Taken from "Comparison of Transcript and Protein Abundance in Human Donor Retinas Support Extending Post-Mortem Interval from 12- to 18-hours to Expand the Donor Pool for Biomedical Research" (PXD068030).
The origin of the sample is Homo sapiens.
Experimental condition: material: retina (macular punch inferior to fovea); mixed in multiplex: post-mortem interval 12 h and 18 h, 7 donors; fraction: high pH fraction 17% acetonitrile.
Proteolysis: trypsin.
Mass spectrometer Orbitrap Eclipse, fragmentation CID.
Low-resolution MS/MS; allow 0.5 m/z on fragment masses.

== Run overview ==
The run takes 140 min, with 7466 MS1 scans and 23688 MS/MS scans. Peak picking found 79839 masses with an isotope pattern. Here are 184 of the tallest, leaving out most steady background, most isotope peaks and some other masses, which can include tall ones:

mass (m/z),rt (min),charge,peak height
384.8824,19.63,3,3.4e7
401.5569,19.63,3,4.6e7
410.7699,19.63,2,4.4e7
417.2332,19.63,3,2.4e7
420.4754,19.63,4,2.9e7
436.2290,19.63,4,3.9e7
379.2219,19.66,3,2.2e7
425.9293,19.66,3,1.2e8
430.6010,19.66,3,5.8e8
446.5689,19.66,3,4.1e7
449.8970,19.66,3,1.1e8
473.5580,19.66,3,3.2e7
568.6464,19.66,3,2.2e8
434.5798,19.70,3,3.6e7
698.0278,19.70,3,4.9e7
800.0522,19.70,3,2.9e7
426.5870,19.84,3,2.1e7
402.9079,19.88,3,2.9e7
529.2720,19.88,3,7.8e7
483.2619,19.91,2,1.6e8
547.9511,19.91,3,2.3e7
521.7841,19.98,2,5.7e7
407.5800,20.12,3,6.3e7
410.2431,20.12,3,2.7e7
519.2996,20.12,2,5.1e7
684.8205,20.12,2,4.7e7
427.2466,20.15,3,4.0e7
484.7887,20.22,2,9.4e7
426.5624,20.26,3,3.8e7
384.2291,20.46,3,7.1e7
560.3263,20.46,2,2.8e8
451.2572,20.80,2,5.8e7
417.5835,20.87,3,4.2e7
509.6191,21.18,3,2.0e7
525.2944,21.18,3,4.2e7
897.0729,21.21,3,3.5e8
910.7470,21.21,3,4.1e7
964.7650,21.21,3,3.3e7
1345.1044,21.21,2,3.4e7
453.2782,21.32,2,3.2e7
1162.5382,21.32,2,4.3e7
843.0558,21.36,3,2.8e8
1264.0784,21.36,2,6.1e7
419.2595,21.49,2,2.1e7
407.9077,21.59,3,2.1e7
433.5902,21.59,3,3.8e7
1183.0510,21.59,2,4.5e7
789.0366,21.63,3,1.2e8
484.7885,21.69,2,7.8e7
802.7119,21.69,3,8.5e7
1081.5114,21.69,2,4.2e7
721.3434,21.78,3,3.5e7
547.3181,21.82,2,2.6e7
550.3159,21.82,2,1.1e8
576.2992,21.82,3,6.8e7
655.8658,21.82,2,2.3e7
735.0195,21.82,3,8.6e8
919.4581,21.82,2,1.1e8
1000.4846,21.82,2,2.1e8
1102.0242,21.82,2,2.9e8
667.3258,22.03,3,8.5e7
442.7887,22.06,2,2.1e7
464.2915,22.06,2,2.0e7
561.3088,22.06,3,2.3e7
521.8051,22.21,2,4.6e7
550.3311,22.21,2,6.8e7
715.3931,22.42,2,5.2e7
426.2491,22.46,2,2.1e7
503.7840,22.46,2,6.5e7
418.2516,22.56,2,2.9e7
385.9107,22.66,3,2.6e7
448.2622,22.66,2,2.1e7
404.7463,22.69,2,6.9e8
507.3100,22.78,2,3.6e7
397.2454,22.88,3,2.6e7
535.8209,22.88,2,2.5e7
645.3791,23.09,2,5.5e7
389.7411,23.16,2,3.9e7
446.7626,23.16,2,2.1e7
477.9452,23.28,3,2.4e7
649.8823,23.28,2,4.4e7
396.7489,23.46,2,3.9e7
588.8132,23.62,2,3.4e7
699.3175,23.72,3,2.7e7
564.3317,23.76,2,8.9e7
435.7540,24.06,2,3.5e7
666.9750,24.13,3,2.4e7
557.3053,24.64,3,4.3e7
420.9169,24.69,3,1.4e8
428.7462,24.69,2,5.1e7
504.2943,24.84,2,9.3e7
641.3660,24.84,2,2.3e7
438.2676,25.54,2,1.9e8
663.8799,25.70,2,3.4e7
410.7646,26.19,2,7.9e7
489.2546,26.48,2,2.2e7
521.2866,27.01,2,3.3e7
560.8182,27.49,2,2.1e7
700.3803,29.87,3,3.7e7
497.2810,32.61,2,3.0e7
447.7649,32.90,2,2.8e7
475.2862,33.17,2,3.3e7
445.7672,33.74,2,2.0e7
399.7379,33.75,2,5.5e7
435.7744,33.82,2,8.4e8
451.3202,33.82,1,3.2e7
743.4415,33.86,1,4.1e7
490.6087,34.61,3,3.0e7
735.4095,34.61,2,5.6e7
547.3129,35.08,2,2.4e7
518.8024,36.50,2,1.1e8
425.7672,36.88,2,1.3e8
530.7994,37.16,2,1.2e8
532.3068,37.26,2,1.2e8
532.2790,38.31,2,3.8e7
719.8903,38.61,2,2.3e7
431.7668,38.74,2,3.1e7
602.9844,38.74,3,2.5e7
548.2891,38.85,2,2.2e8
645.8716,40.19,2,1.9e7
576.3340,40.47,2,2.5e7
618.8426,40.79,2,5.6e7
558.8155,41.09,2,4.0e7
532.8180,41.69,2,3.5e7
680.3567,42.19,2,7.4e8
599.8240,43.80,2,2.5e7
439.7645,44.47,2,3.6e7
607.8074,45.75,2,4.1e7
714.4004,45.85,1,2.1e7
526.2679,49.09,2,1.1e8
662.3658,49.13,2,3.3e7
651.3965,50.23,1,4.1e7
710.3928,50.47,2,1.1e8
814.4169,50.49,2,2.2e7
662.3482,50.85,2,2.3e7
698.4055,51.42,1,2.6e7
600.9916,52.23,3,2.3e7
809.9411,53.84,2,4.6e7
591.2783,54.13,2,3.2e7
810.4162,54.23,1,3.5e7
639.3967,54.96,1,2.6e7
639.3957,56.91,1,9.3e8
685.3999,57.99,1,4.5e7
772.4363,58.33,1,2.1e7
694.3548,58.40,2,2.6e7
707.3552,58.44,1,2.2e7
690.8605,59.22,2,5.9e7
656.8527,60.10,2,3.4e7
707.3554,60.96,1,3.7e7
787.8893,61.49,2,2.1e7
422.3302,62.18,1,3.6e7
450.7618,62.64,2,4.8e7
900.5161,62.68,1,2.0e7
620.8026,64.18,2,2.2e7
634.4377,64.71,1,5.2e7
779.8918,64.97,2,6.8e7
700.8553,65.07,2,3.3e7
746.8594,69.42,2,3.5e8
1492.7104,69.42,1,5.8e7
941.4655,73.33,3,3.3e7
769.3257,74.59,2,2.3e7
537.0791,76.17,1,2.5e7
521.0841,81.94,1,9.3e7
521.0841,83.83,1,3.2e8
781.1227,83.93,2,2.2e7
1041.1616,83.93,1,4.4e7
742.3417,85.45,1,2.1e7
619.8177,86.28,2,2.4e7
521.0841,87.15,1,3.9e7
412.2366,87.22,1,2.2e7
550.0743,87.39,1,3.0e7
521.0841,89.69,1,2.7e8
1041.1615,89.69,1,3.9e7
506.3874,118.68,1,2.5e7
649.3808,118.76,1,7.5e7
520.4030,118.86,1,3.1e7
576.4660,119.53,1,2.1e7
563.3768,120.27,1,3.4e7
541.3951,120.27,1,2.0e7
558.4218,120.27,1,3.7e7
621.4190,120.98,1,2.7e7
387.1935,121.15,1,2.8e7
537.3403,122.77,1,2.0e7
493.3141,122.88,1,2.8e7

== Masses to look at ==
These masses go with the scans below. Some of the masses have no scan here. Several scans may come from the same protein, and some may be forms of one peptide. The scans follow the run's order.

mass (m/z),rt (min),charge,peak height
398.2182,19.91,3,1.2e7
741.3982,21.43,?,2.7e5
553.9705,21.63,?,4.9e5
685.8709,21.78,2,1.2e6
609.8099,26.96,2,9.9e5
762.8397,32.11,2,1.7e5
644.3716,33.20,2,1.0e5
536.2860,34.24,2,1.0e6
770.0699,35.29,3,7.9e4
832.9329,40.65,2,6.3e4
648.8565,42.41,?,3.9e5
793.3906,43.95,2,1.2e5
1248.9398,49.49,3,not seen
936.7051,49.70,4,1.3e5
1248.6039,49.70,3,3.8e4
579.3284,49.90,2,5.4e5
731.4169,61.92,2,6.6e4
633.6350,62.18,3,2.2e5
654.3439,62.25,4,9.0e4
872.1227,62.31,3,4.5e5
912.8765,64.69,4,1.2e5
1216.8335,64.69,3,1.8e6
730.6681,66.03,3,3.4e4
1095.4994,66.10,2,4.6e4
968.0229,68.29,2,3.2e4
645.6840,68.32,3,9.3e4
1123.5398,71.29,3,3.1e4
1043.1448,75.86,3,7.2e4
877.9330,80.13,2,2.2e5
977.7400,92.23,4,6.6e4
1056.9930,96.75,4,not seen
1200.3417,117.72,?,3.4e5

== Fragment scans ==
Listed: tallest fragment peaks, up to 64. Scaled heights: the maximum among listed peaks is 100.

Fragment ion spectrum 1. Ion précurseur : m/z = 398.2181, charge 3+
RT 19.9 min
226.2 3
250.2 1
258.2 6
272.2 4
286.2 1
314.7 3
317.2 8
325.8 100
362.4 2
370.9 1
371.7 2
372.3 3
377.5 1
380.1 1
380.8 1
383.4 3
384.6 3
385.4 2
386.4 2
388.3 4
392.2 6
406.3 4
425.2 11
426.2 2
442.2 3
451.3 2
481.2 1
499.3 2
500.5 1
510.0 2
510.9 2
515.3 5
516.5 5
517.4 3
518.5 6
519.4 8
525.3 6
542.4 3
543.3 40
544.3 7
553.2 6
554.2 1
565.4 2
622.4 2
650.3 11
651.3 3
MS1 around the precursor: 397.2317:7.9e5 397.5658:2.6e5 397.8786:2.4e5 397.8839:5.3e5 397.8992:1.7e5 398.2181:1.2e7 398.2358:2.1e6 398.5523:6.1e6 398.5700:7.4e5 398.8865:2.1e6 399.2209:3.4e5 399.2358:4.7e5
Matches:
* [TMTpro]-THPQYSR (probable, 95%)
Source protein: Hexokinase-1 (HK1, P19367)
Ions assigned:
y5 2+: 325.8
b1: 406.3
y3: 425.2
y3 iso1: 426.2
a2: 515.3
b2-H2O: 525.3
b2: 543.3
b2 iso1: 544.3
y4: 553.2
y4 iso1: 554.2
y5: 650.3
y5 iso1: 651.3

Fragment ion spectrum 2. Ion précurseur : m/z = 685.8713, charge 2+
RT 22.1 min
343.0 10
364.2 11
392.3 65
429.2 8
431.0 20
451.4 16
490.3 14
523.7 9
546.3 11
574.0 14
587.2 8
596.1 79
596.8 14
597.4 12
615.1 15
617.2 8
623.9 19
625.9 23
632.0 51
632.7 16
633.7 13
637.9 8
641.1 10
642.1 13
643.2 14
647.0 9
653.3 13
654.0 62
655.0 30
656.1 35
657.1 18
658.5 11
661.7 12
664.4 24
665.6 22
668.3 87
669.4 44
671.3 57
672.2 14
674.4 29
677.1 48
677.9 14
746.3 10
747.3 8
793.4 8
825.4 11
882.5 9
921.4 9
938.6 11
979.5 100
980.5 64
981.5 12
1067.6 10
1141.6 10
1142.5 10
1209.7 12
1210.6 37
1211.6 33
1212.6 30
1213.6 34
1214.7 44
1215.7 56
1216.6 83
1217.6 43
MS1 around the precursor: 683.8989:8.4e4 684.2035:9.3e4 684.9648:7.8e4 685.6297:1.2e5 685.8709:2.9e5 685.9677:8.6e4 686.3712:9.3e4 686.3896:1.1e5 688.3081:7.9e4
Matches:
* [TMTpro]-SPGPGPSQSPR (secure, 98%)
Source protein: Calmodulin-regulated spectrin-associated protein 3 (CAMSAP3, Q9P1Y5)
Ions assigned:
a1: 364.2
b1: 392.3
y10 2+: 490.3
b3: 546.3
b4: 643.2
y6: 671.3
y6 iso1: 672.2
precursor-H2O 2+: 677.1
y8: 825.4
y9: 882.5
y10: 979.5
y10 iso1: 980.5

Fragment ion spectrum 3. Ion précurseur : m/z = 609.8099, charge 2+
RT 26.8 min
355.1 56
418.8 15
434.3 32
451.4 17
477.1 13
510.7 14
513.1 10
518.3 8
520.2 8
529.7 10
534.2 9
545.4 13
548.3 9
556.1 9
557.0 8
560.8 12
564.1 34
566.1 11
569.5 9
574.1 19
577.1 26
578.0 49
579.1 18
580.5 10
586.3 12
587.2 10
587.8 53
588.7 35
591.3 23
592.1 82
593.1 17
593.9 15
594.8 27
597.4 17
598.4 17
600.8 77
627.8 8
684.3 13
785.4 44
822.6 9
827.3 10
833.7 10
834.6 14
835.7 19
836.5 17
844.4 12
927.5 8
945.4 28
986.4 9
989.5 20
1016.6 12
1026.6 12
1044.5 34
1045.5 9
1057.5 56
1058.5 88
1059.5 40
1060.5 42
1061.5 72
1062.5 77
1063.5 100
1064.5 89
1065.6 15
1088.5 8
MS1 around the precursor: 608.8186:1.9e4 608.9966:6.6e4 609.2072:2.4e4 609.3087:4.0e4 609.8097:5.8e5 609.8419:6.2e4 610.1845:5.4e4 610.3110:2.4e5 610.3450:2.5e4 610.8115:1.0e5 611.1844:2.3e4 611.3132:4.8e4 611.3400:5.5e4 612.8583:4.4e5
Matches:
* [TMTpro]-EYSC[Carbamidomethyl]TVR (probable, 90%)
Source protein: FERM domain-containing protein 5 (FRMD5, Q7Z6J6)
Ions assigned:
b1: 434.3
y4-NH3: 518.3
a2: 569.5
b2: 597.4
precursor-H2O 2+: 600.8
b3: 684.3
y6: 785.4
b4: 844.4
b5-H2O: 927.5
b5: 945.4
b6: 1044.5
b6 iso1: 1045.5

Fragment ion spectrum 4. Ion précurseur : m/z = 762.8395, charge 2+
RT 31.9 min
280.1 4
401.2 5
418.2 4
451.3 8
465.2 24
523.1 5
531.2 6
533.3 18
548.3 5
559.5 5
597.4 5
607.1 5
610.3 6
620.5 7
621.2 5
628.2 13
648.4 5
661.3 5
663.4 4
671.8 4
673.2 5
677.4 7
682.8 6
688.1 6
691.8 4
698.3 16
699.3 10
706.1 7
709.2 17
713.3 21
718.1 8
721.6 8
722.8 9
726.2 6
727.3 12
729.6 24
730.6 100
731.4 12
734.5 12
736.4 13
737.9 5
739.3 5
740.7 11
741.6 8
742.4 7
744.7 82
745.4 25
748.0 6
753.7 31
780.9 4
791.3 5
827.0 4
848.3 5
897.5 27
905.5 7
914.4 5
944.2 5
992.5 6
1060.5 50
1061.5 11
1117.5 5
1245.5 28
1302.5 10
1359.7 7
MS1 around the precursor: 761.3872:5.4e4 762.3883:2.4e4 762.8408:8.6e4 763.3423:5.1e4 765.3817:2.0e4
Matches:
* [TMTpro]-GGGGSGGYYGQGGM[Oxidation] (secure, 99%)
Source protein: Heterogeneous nuclear ribonucleoprotein H3 (HNRNPH3, P31942)
Ions assigned:
y3: 280.1
b2-H2O: 401.2
y5: 465.2
b4: 533.3
y6-H2O: 610.3
y6: 628.2
b6: 677.4
b7: 734.5
precursor-H2O 2+: 753.7
y7: 791.3
y8: 848.3
b8: 897.5
y9: 905.5
y10: 992.5
b9: 1060.5
b9 iso1: 1061.5
b10: 1117.5
b11: 1245.5
b12: 1302.5
b13: 1359.7

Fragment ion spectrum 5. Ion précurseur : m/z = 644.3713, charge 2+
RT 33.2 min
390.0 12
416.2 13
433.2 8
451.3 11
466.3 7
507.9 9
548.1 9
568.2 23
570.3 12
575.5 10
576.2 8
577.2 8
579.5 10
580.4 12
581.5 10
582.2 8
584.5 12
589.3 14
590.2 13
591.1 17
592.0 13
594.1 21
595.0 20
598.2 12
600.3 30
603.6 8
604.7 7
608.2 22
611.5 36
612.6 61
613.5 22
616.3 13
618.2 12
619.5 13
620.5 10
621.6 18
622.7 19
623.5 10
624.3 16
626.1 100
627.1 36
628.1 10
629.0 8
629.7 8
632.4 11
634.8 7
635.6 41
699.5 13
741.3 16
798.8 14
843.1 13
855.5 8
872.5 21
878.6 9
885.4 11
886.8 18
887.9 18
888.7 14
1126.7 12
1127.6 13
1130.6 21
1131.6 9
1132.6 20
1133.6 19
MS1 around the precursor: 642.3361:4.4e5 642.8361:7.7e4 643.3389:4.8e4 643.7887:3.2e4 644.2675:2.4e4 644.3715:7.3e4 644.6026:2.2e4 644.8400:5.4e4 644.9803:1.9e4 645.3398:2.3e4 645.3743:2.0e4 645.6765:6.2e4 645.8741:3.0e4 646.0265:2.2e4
Matches:
* [TMTpro]-QGVPADQLR (probable, 90%)
Source protein: E3 ubiquitin-protein ligase parkin (PRKN, O60260)
Ions assigned:
y3: 416.2
b1: 433.2
b3: 589.3
precursor-H2O 2+: 635.6
y6: 699.5
y8: 855.5
b6: 872.5

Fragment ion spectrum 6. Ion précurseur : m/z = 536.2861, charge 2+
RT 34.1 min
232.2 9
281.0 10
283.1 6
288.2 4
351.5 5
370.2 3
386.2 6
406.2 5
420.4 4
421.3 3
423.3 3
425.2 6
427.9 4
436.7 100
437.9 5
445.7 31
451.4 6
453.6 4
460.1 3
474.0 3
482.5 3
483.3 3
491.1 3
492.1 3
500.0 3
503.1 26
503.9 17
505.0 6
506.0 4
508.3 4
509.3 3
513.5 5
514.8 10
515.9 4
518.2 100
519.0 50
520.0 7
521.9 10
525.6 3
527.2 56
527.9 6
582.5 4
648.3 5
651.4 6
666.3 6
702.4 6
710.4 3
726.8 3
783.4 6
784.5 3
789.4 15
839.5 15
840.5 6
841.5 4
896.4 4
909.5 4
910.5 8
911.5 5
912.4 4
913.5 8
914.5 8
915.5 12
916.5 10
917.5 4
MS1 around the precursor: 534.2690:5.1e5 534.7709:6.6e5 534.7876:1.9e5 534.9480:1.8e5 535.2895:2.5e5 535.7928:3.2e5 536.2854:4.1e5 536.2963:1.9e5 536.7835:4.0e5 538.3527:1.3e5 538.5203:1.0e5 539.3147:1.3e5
Matches:
* [TMTpro]-TPQASTY (outside chance, 30%)
Source protein: Microtubule-associated protein 1B (MAP1B, P46821), if the peptide is right
Ions assigned:
y2: 283.1
y3: 370.2
b1: 406.2
b2: 503.1
precursor-H2O 2+: 527.2
y6-H2O: 648.3
y6: 666.3
b4: 702.4
b5: 789.4

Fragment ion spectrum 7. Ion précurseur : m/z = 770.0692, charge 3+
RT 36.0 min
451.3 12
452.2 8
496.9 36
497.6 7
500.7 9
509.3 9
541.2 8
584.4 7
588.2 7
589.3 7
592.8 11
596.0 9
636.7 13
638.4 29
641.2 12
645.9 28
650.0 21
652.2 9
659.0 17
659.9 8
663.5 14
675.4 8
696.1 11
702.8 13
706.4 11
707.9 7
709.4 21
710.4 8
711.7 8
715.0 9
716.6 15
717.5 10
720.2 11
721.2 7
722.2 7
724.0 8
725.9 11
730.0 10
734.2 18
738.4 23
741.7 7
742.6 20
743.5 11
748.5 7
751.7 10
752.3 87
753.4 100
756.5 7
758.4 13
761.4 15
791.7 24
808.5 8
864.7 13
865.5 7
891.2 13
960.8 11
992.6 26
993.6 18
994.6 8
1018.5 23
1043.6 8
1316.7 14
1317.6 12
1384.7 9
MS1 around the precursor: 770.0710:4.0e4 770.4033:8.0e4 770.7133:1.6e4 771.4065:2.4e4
Matches:
* [TMTpro]-SSPSGPSNPSNPSVEEK[TMTpro] (secure, 99%)
Source protein: BRI3-binding protein (BRI3BP, Q8WY22)
Ions assigned:
y1 or a2: 451.3
y6 2+: 496.9
y9 2+: 645.9
b11-H2O 2+: 650.0
b11 2+: 659.0
b4: 663.5
y10 2+: 702.8
y3: 709.4
y3 iso1: 710.4
y4: 808.5
y6: 992.6
y6 iso1: 993.6
b8: 1018.5
b11: 1316.7
b11 iso1: 1317.6

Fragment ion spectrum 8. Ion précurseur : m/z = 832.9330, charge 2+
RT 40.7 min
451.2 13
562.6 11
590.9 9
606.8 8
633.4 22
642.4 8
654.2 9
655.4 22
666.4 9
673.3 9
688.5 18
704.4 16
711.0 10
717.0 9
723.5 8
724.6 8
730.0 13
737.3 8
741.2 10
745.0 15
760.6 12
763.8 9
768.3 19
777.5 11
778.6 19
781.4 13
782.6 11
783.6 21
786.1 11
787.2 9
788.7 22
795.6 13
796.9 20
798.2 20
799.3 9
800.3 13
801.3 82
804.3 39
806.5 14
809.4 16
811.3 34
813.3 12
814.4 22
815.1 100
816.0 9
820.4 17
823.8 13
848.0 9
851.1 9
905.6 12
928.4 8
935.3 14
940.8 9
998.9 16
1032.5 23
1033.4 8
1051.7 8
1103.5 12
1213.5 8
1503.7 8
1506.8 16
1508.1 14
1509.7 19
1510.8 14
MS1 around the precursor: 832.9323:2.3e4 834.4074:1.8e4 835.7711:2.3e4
Matches:
* [TMTpro]-EGAAPAAAPSFSER (outside chance, 25%)
Source protein: Sterile alpha motif domain-containing protein 11 (SAMD11, Q96NU1), if the peptide is right
Ions assigned:
b3: 562.6
b4: 633.4
y6-H2O: 704.4
b6: 801.3
precursor-H2O 2+: 823.8
y9: 935.3
y10: 1032.5
y10 iso1: 1033.4
y11: 1103.5
y13-H2O: 1213.5

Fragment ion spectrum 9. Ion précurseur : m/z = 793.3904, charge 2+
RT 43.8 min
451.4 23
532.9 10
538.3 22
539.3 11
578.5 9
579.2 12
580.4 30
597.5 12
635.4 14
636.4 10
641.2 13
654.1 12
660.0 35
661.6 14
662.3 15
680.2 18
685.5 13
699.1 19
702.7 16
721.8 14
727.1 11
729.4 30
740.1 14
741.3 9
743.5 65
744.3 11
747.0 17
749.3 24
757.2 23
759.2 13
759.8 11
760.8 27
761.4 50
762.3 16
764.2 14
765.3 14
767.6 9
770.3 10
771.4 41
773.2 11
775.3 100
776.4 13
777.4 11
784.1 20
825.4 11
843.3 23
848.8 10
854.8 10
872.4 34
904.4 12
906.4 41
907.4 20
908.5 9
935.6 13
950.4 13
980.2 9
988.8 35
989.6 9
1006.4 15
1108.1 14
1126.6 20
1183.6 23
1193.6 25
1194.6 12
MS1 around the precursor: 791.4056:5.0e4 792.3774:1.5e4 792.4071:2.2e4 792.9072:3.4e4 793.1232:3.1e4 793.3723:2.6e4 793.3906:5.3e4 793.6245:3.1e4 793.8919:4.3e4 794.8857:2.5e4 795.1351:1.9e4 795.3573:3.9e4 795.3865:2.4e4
Matches:
* TSDVGGYYYEK[TMTpro] (secure, 99%)
Source protein: Microtubule-associated protein 1B (MAP1B, P46821)
Ions assigned:
y1: 451.4
y2: 580.4
b7-H2O: 662.3
b7: 680.2
y3: 743.5
y3 iso1: 744.3
b8-H2O: 825.4
b8: 843.3
y4: 906.4
y4 iso1: 907.4
b9: 1006.4
y6: 1126.6
y7: 1183.6

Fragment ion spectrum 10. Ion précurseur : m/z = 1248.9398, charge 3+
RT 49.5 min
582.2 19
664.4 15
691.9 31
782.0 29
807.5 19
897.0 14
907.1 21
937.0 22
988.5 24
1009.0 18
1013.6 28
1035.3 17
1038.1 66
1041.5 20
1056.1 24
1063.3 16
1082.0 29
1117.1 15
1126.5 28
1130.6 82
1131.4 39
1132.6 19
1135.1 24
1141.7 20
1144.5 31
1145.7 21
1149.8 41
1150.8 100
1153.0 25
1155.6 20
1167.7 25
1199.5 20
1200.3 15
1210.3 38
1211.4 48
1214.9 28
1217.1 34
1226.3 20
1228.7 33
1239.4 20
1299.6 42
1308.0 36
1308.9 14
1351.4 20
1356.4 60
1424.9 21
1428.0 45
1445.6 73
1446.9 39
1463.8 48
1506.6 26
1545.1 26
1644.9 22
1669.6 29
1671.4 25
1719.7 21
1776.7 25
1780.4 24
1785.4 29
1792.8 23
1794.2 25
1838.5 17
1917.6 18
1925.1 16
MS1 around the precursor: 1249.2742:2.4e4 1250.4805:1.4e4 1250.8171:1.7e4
Matches:
* [TMTpro]-SAGRPDAVGLPGPGGSEDTASDVSEPSGSAVSSPGER at M+1 (probable, 90%)
Source protein: Isoform LCRMP-1 of Dihydropyrimidinase-related protein 1 (CRMP1, Q14194-2)
Ions assigned:
b12 2+: 691.9
b19 2+: 1013.6
y12: 1130.6
b23 2+: 1199.5
y26 2+: 1210.3
b10: 1228.7
b25 2+: 1308.0
b26 2+: 1356.4
b28 2+: 1428.0
y15: 1445.6
b36 2+: 1785.4
b18: 1925.1

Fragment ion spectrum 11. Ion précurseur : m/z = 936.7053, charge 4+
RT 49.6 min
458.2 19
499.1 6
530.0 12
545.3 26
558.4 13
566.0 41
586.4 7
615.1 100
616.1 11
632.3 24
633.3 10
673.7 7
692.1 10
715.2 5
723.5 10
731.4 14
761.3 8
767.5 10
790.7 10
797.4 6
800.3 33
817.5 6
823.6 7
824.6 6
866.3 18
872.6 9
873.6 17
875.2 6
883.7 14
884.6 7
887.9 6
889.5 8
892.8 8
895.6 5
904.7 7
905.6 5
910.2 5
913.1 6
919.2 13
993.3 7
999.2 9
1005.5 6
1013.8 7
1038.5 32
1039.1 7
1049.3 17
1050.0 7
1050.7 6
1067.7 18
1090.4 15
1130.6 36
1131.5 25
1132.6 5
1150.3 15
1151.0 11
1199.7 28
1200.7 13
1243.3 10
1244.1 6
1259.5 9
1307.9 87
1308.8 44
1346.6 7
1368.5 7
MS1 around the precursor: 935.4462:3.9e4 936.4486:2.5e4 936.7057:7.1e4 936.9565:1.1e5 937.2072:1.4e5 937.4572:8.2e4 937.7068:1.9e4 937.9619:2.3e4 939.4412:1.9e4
Matches:
* [TMTpro]-SAGRPDAVGLPGPGGSEDTASDVSEPSGSAVSSPGER (secure, 99%)
Source protein: Isoform LCRMP-1 of Dihydropyrimidinase-related protein 1 (CRMP1, Q14194-2)
Ions assigned:
y4: 458.2
b8 2+: 530.0
y5: 545.3
b9 2+: 558.4
y12 2+: 566.0
b10 2+: 615.1
y6: 632.3
y6 iso1: 633.3
y14 2+: 673.7
b12 2+: 692.1
y15 2+: 723.5
y7: 731.4
b15 2+: 797.4
y9: 889.5
b19 2+: 1013.8
b20 2+: 1049.3
y12: 1130.6
y12 iso1: 1131.5
b22 2+: 1150.3
b23 2+: 1199.7
b24 2+: 1243.3
y13: 1259.5
b25 2+: 1307.9
y14: 1346.6

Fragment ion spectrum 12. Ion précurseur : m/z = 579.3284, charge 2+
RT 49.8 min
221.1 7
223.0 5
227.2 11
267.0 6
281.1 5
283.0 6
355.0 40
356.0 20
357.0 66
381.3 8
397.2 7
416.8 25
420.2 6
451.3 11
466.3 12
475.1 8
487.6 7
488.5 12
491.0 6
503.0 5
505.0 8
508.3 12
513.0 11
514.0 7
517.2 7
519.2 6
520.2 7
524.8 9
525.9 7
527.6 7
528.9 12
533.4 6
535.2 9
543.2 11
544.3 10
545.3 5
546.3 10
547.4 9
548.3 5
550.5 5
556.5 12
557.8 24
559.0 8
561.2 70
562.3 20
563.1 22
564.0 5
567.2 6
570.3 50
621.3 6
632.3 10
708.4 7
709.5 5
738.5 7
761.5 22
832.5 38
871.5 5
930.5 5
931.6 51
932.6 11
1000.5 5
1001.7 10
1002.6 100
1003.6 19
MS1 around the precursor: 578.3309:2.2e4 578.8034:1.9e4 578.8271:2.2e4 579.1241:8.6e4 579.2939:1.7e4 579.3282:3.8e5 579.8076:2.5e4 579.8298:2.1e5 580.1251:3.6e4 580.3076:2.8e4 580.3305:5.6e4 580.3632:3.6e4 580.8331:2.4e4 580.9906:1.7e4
Matches:
* [TMTpro]-DLVEAVAH (secure, 99%)
Source protein: Fatty acid synthase (FASN, P49327)
Ions assigned:
y2: 227.2
y4: 397.2
b1: 420.2
y5-H2O: 508.3
b2: 533.4
precursor-H2O 2+: 570.3
b3: 632.3
y7: 738.5
b4: 761.5
b5: 832.5
b6: 931.6
b6 iso1: 932.6
b7: 1002.6
b7 iso1: 1003.6

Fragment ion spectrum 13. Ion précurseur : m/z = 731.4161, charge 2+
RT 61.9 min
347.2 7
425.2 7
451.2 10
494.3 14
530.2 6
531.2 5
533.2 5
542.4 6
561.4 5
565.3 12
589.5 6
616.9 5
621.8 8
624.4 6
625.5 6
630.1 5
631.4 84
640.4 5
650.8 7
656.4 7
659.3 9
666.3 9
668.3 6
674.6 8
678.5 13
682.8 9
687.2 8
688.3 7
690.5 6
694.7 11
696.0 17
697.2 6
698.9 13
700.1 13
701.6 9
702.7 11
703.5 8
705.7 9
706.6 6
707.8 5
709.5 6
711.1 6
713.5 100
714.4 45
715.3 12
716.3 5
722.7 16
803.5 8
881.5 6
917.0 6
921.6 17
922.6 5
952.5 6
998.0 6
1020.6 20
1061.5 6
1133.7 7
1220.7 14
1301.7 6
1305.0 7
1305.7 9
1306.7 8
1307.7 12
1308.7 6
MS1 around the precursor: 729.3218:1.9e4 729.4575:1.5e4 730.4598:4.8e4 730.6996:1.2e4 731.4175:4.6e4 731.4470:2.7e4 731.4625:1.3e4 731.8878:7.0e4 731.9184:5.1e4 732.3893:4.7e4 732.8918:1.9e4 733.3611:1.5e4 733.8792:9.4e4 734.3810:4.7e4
Matches:
* [TMTpro]-QQLEEELLR (probable, 90%)
Source protein: Fibrinogen silencer-binding protein (FSBP, O95073)
Ions assigned:
y7 2+: 451.2
y4: 530.2
a2: 533.2
b2: 561.4
b3-H2O: 656.4
y5: 659.3
b3: 674.6
precursor-H2O 2+: 722.7
b4: 803.5
b6: 1061.5

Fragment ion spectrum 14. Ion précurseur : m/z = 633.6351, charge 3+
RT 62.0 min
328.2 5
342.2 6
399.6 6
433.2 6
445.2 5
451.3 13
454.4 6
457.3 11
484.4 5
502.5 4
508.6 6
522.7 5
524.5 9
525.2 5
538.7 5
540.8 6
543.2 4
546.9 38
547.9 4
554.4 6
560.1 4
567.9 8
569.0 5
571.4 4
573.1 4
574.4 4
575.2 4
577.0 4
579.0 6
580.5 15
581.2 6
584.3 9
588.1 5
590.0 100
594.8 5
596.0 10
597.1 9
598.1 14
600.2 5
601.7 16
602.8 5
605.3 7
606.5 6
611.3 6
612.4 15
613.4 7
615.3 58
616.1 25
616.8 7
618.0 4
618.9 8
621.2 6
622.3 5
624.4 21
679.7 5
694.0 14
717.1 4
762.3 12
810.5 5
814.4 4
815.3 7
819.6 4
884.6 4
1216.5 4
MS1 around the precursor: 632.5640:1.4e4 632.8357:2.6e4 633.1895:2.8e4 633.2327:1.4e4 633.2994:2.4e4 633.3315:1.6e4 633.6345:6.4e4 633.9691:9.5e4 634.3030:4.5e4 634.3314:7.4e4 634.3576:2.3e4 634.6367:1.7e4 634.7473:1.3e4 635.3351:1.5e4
Matches:
* [TMTpro]-QLHDDYFYHDEL (probable, 90%)
Source protein: Reticulocalbin-2 (RCN2, Q14257)
Ions assigned:
b1: 433.2
b5 2+: 457.3
b10 3+: 546.9
b11 3+: 590.0
b7 2+: 612.4
b8 2+: 694.0
b9 2+: 762.3
b11 2+: 884.6
y9: 1216.5

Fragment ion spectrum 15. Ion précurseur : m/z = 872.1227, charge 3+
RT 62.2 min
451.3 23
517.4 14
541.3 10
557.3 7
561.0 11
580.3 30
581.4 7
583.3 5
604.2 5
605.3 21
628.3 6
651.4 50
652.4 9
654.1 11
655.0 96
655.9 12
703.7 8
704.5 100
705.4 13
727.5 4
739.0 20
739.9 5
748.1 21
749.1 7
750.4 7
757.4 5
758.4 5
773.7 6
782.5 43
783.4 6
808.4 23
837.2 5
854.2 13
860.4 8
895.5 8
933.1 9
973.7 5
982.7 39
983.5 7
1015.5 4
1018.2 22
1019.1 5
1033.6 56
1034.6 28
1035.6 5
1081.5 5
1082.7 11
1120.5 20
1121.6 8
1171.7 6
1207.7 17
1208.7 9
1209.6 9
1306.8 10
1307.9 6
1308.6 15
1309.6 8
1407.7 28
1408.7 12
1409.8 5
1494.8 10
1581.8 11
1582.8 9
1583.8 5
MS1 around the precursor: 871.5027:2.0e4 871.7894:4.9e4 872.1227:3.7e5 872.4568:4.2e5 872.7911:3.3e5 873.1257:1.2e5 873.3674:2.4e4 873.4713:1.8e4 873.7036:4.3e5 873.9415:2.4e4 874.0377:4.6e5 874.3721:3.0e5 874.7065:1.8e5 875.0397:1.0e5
Matches:
* [TMTpro]-EFQDAGEQVVSSPADVAEK[TMTpro] (secure, 99%)
Source protein: 3-hydroxyisobutyrate dehydrogenase, mitochondrial (HIBADH, P31937)
Ions assigned:
y1: 451.3
y7 2+: 517.4
b7 2+: 541.3
y8 2+: 561.0
y2: 580.3
b2: 581.4
b8 2+: 605.3
y3: 651.4
y3 iso1: 652.4
y10 2+: 654.1
b9 2+: 655.0
y11 2+: 703.7
b10 2+: 704.5
b11-H2O 2+: 739.0
b11 2+: 748.1
y4: 750.4
b12-H2O 2+: 782.5
y14 2+: 860.4
b5: 895.5
b15 2+: 933.1
b16-H2O 2+: 973.7
b16 2+: 982.7
y7-H2O: 1015.5
b17 2+: 1018.2
y7: 1033.6
y7 iso1: 1034.6
b7: 1081.5
b18 2+: 1082.7
y8: 1120.5
y8 iso1: 1121.6
y9: 1207.7
y9 iso1: 1208.7
b8: 1209.6
y10: 1306.8
y10 iso1: 1307.9
b9: 1308.6
b9 iso1: 1309.6
b10: 1407.7
b10 iso1: 1408.7
b11: 1494.8
b12: 1581.8
b12 iso1: 1582.8

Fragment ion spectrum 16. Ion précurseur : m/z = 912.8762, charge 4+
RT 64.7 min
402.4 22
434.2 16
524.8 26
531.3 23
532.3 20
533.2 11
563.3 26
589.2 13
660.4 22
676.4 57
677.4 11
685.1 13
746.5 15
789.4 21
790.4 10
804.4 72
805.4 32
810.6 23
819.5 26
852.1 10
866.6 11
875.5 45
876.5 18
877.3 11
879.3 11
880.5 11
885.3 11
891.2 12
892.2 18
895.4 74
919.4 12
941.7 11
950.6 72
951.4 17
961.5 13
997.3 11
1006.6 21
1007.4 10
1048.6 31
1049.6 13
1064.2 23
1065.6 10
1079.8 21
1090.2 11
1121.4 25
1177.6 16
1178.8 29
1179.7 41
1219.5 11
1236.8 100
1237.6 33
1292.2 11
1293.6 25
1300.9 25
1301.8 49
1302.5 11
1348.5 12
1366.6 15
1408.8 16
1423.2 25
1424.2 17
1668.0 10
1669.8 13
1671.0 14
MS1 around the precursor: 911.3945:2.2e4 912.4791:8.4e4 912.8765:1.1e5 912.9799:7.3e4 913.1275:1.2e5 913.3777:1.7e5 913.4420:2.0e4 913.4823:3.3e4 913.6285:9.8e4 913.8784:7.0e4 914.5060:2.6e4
Matches:
* [TMTpro]-EEIQDEEDDDDYVEEGEEEEEEEEGGLR (secure, 99%)
Source protein: Acidic leucine-rich nuclear phosphoprotein 32 family member E (ANP32E, Q9BTT0)
Ions assigned:
y4: 402.4
b1: 434.2
y5: 531.3
b2: 563.3
b7 2+ or y10 2+: 589.2
y6: 660.4
b3: 676.4
b3 iso1: 677.4
y13 2+: 746.5
y7: 789.4
y7 iso1: 790.4
b4: 804.4
b4 iso1: 805.4
y15 2+: 875.5
b5: 919.4
b13 2+: 950.6
y17 2+: 1006.6
b6: 1048.6
b6 iso1: 1049.6
y18 2+: 1064.2
y19 2+: 1121.4
b7: 1177.6
y20 2+: 1178.8
y21 2+ or b18 2+: 1236.8
y22-H2O 2+: 1292.2
y22 2+: 1300.9
b19 2+: 1301.8
y24 2+: 1423.2

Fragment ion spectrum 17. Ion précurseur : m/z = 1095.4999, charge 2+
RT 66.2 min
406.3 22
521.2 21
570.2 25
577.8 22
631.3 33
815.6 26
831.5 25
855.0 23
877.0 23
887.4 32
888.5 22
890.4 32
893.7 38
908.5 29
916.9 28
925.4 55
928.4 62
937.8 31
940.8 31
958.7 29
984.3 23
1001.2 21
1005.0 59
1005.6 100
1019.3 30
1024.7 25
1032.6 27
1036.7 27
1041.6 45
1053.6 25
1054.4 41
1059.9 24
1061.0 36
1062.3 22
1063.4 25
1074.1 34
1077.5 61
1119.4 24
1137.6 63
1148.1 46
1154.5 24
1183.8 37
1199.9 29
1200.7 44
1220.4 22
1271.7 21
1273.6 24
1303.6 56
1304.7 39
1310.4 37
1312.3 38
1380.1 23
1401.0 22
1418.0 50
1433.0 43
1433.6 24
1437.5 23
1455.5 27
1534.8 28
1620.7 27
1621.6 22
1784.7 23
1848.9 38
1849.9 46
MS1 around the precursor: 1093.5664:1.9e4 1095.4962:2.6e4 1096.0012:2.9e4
Matches:
* [TMTpro]-TPQASTYSYETSDLC[Carbamidomethyl]Y (secure, 99%)
Source protein: Microtubule-associated protein 1B (MAP1B, P46821)
Ions assigned:
b1: 406.3
y4: 570.2
b3: 631.3
y7: 887.4
y7 iso1: 888.5
b6: 890.4
b7-NH3: 1036.7
b7: 1053.6
y9-H2O: 1119.4
y9: 1137.6
b9: 1303.6
b9 iso1: 1304.7
b12: 1620.7
b12 iso1: 1621.6
y15: 1784.7
b14: 1848.9
b14 iso1: 1849.9

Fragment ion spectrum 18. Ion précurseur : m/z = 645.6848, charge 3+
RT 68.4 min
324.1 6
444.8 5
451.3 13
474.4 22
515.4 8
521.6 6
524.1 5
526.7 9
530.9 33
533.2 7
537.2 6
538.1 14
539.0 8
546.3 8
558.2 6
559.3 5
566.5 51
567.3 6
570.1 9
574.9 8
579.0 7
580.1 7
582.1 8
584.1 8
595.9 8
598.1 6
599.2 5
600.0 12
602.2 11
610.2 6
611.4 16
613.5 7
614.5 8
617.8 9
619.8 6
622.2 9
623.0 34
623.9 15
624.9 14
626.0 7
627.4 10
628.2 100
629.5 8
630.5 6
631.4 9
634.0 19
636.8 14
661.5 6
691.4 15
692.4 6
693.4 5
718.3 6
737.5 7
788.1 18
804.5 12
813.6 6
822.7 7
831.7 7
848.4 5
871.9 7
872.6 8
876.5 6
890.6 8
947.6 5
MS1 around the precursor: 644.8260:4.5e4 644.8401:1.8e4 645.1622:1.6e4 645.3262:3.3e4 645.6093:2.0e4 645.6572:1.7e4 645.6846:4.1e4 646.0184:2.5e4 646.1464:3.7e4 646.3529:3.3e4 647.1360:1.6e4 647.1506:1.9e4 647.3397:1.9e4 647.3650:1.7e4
Matches:
* [TMTpro]-EDAVEVLAIDNTSVR (probable, 90%)
Source protein: Methylmalonyl-CoA mutase, mitochondrial (MMUT, P22033)
Ions assigned:
b7 2+: 530.9
b8 2+: 566.5
y11-H2O 2+: 600.0
b9 2+: 623.0
y6: 691.4
y6 iso1: 692.4
b12 2+: 788.1
y7: 804.5
b5: 848.4
b6: 947.6

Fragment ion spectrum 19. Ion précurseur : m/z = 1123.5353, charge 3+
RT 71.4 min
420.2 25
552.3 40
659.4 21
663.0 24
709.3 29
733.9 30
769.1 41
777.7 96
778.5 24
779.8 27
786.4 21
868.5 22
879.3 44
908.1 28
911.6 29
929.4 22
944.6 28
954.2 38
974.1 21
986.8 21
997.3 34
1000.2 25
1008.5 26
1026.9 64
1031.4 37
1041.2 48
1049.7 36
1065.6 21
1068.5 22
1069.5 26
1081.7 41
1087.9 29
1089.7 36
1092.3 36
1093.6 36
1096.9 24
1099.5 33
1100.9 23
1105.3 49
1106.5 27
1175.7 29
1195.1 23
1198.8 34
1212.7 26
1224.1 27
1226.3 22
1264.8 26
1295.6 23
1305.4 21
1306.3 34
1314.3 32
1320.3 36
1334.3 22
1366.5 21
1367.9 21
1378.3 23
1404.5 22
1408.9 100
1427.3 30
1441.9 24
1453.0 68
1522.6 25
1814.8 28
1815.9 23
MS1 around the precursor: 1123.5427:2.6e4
Matches:
* [TMTpro]-DVM[Oxidation]SDETNN[Deamidated]EETESPSQEFVNITK[TMTpro] (outside chance, 30%)
* [TMTpro]-DVM[Oxidation]SDETN[Deamidated]NEETESPSQEFVNITK[TMTpro] (outside chance, 25%)
* [TMTpro]-DVM[Oxidation]SDETNNEETESPSQEFVN[Deamidated]ITK[TMTpro] (outside chance, 5%)
Localization is not certain.
Source protein: Microtubule-associated protein 1B (MAP1B, P46821), if the peptide is right
Ions assigned under the best match:
b1: 420.2
y2: 552.3
y10 2+: 733.9
y11 2+: 777.7
b5: 868.5
b6: 997.3
b15 2+: 1000.2
b8: 1212.7
y8-H2O: 1264.8
b20 2+: 1295.6
b22 2+: 1408.9

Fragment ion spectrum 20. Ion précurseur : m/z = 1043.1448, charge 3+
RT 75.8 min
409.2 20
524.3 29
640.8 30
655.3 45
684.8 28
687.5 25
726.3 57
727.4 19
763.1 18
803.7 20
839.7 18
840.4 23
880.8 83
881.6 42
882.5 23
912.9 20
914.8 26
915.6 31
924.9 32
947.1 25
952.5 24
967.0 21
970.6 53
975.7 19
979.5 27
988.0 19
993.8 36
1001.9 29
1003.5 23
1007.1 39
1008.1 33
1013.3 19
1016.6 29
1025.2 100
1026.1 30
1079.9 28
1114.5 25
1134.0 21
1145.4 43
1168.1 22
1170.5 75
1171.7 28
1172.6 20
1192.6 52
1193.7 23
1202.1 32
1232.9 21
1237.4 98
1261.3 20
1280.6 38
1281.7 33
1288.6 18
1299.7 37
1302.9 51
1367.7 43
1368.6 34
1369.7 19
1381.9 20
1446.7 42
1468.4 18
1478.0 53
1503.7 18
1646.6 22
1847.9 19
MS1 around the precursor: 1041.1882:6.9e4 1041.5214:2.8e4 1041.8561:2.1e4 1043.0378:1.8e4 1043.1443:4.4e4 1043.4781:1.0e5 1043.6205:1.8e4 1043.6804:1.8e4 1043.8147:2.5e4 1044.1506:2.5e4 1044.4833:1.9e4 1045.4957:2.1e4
Matches:
* [TMTpro]-SEQSSM[Oxidation]SIEFGQESPEQSLAMDFSR (secure, 99%)
Source protein: Microtubule-associated protein 1B (MAP1B, P46821)
Ions assigned:
y3: 409.2
y4: 524.3
y11 2+: 640.8
y5: 655.3
y12 2+: 684.8
y6: 726.3
y6 iso1: 727.4
y7: 839.7
b13 2+: 880.8
y16 2+: 914.8
b14 2+: 924.9
b6-H2O: 952.5
b6: 970.6
y17 2+: 979.5
y19 2+: 1079.9
b18 2+: 1145.4
b8: 1170.5
b8 iso1: 1171.7
b19-H2O 2+: 1192.6
b20 2+: 1237.4
y11: 1280.6
y11 iso1: 1281.7
b9: 1299.7
b21 2+: 1302.9
y12: 1367.7
b10: 1446.7
b24-H2O 2+: 1468.4
b11: 1503.7
b14: 1847.9

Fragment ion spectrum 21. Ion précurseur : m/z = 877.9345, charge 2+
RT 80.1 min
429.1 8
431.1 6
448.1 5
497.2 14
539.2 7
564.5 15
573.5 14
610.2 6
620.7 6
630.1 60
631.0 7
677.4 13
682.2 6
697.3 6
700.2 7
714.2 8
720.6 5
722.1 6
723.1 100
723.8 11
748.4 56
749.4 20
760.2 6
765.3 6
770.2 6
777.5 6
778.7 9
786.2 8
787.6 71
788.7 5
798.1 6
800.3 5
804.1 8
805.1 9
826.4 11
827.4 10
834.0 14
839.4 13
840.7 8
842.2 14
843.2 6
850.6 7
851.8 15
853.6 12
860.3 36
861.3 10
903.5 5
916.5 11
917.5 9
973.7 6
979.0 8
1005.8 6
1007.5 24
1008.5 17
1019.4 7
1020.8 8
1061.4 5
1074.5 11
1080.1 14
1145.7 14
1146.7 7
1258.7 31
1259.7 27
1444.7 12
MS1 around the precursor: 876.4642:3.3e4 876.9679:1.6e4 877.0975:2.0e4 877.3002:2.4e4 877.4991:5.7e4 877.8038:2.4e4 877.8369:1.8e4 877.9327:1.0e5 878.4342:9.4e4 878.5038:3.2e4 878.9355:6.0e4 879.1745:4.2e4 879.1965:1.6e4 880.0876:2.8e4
Matches:
* [TMTpro]-ADADAPAGTALWEY (secure, 99%)
Source protein: Fascin-2 (FSCN2, O14926)
Ions assigned:
y3: 497.2
y4: 610.2
b4: 677.4
b5: 748.4
b5 iso1: 749.4
y7: 839.4
b7: 916.5
y9: 1007.5
y9 iso1: 1008.5
b9: 1074.5
b10: 1145.7
b10 iso1: 1146.7
b11: 1258.7
b11 iso1: 1259.7
b12: 1444.7

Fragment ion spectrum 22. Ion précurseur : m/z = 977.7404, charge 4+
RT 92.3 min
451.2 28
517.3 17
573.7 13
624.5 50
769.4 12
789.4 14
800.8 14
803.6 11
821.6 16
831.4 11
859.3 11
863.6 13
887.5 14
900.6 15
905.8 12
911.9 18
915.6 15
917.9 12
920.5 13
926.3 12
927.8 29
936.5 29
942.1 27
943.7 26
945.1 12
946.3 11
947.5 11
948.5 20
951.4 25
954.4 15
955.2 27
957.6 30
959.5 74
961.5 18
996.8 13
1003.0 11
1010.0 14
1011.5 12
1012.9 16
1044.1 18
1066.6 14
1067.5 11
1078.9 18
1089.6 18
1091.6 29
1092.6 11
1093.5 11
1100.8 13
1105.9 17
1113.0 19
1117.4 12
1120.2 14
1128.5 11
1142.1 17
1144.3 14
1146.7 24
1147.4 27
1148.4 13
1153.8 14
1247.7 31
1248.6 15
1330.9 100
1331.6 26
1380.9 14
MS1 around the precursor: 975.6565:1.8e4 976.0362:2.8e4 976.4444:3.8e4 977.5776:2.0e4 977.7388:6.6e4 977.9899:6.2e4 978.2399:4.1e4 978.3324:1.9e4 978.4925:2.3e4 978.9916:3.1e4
Matches:
* [TMTpro]-ASDPNMLLTPQEEDDPEGDTEVDVIAEQLK[TMTpro] at M+1 (uncertain, 60%)
Source protein: DmX-like protein 2 (DMXL2, Q8TDJ6), if the peptide is right
Ions assigned:
y1: 451.2
b9 2+: 624.5
b5: 789.4
y4: 821.6
b6: 920.5
b8-H2O: 1128.5
b8: 1146.7
y18 2+: 1153.8
b9: 1247.7
b9 iso1: 1248.6
y21 2+: 1330.9

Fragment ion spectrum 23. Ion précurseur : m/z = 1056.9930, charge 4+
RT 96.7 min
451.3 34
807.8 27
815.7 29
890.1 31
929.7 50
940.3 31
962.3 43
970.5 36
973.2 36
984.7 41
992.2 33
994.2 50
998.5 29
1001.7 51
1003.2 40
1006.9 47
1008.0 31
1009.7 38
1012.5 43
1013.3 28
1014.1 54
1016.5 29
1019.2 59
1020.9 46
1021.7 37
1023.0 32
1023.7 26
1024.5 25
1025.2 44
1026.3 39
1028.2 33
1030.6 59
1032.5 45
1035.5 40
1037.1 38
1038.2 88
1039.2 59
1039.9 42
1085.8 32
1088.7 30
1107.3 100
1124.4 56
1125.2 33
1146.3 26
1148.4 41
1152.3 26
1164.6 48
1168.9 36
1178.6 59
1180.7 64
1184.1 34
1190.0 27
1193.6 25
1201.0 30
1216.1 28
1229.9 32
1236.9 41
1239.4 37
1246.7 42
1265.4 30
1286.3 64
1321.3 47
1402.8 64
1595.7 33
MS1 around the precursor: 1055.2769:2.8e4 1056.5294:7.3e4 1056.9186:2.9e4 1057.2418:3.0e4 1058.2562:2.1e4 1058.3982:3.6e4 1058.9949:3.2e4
Matches: no reliable match

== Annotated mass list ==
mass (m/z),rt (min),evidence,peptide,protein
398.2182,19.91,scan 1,[TMTpro]-THPQYSR,HK1
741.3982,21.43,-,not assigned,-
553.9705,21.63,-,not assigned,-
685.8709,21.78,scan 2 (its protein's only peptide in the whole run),[TMTpro]-SPGPGPSQSPR,CAMSAP3 (rests on one peptide)
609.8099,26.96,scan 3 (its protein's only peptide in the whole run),[TMTpro]-EYSC[Carbamidomethyl]TVR,FRMD5 (rests on one peptide)
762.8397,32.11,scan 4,[TMTpro]-GGGGSGGYYGQGGM[Oxidation],HNRNPH3
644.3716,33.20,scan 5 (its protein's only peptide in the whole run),[TMTpro]-QGVPADQLR,PRKN (rests on one peptide)
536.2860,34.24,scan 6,[TMTpro]-TPQASTY (only a guess),"MAP1B, if the peptide is right"
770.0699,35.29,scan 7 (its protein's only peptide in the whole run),[TMTpro]-SSPSGPSNPSNPSVEEK[TMTpro],BRI3BP (rests on one peptide)
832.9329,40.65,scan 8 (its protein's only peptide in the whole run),[TMTpro]-EGAAPAAAPSFSER (only a guess),"SAMD11, if the peptide is right (rests on one peptide)"
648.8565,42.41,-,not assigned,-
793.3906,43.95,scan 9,TSDVGGYYYEK[TMTpro],MAP1B
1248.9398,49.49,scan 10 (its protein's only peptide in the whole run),[TMTpro]-SAGRPDAVGLPGPGGSEDTASDVSEPSGSAVSSPGER at M+1,CRMP1 (rests on one peptide)
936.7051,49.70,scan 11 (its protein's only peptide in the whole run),[TMTpro]-SAGRPDAVGLPGPGGSEDTASDVSEPSGSAVSSPGER,CRMP1 (rests on one peptide)
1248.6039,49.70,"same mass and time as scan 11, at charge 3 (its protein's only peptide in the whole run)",[TMTpro]-SAGRPDAVGLPGPGGSEDTASDVSEPSGSAVSSPGER,CRMP1 (rests on one peptide)
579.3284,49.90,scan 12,[TMTpro]-DLVEAVAH,FASN
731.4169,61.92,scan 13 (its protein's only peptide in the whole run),[TMTpro]-QQLEEELLR,FSBP (rests on one peptide)
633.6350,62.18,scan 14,[TMTpro]-QLHDDYFYHDEL,RCN2
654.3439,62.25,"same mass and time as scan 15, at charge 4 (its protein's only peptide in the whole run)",[TMTpro]-EFQDAGEQVVSSPADVAEK[TMTpro],HIBADH (rests on one peptide)
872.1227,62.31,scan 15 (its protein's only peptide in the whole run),[TMTpro]-EFQDAGEQVVSSPADVAEK[TMTpro],HIBADH (rests on one peptide)
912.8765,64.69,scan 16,[TMTpro]-EEIQDEEDDDDYVEEGEEEEEEEEGGLR,ANP32E
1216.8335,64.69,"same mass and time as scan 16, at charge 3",[TMTpro]-EEIQDEEDDDDYVEEGEEEEEEEEGGLR,ANP32E
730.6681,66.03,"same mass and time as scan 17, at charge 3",[TMTpro]-TPQASTYSYETSDLC[Carbamidomethyl]Y,MAP1B
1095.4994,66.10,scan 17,[TMTpro]-TPQASTYSYETSDLC[Carbamidomethyl]Y,MAP1B
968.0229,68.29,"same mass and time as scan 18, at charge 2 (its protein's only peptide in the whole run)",[TMTpro]-EDAVEVLAIDNTSVR,MMUT (rests on one peptide)
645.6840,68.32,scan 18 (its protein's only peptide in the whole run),[TMTpro]-EDAVEVLAIDNTSVR,MMUT (rests on one peptide)
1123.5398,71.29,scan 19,[TMTpro]-DVM[Oxidation]SDETNN[Deamidated]EETESPSQEFVNITK[TMTpro] (only a guess),"MAP1B, if the peptide is right"
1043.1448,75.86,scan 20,[TMTpro]-SEQSSM[Oxidation]SIEFGQESPEQSLAMDFSR,MAP1B
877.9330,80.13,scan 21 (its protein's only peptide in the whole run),[TMTpro]-ADADAPAGTALWEY,FSCN2 (rests on one peptide)
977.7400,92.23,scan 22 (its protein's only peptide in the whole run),[TMTpro]-ASDPNMLLTPQEEDDPEGDTEVDVIAEQLK[TMTpro] at M+1 (uncertain),"DMXL2, if the peptide is right (rests on one peptide)"
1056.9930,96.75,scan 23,not assigned,-
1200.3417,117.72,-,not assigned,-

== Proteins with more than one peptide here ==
- Scans 9, 17 and 20: 3 peptides of Microtubule-associated protein 1B (MAP1B, P46821). These scans cover residues 1640-1664, 1898-1908 and 2051-2066 of its 2468 residues. Scans 6 and 19 may belong here too.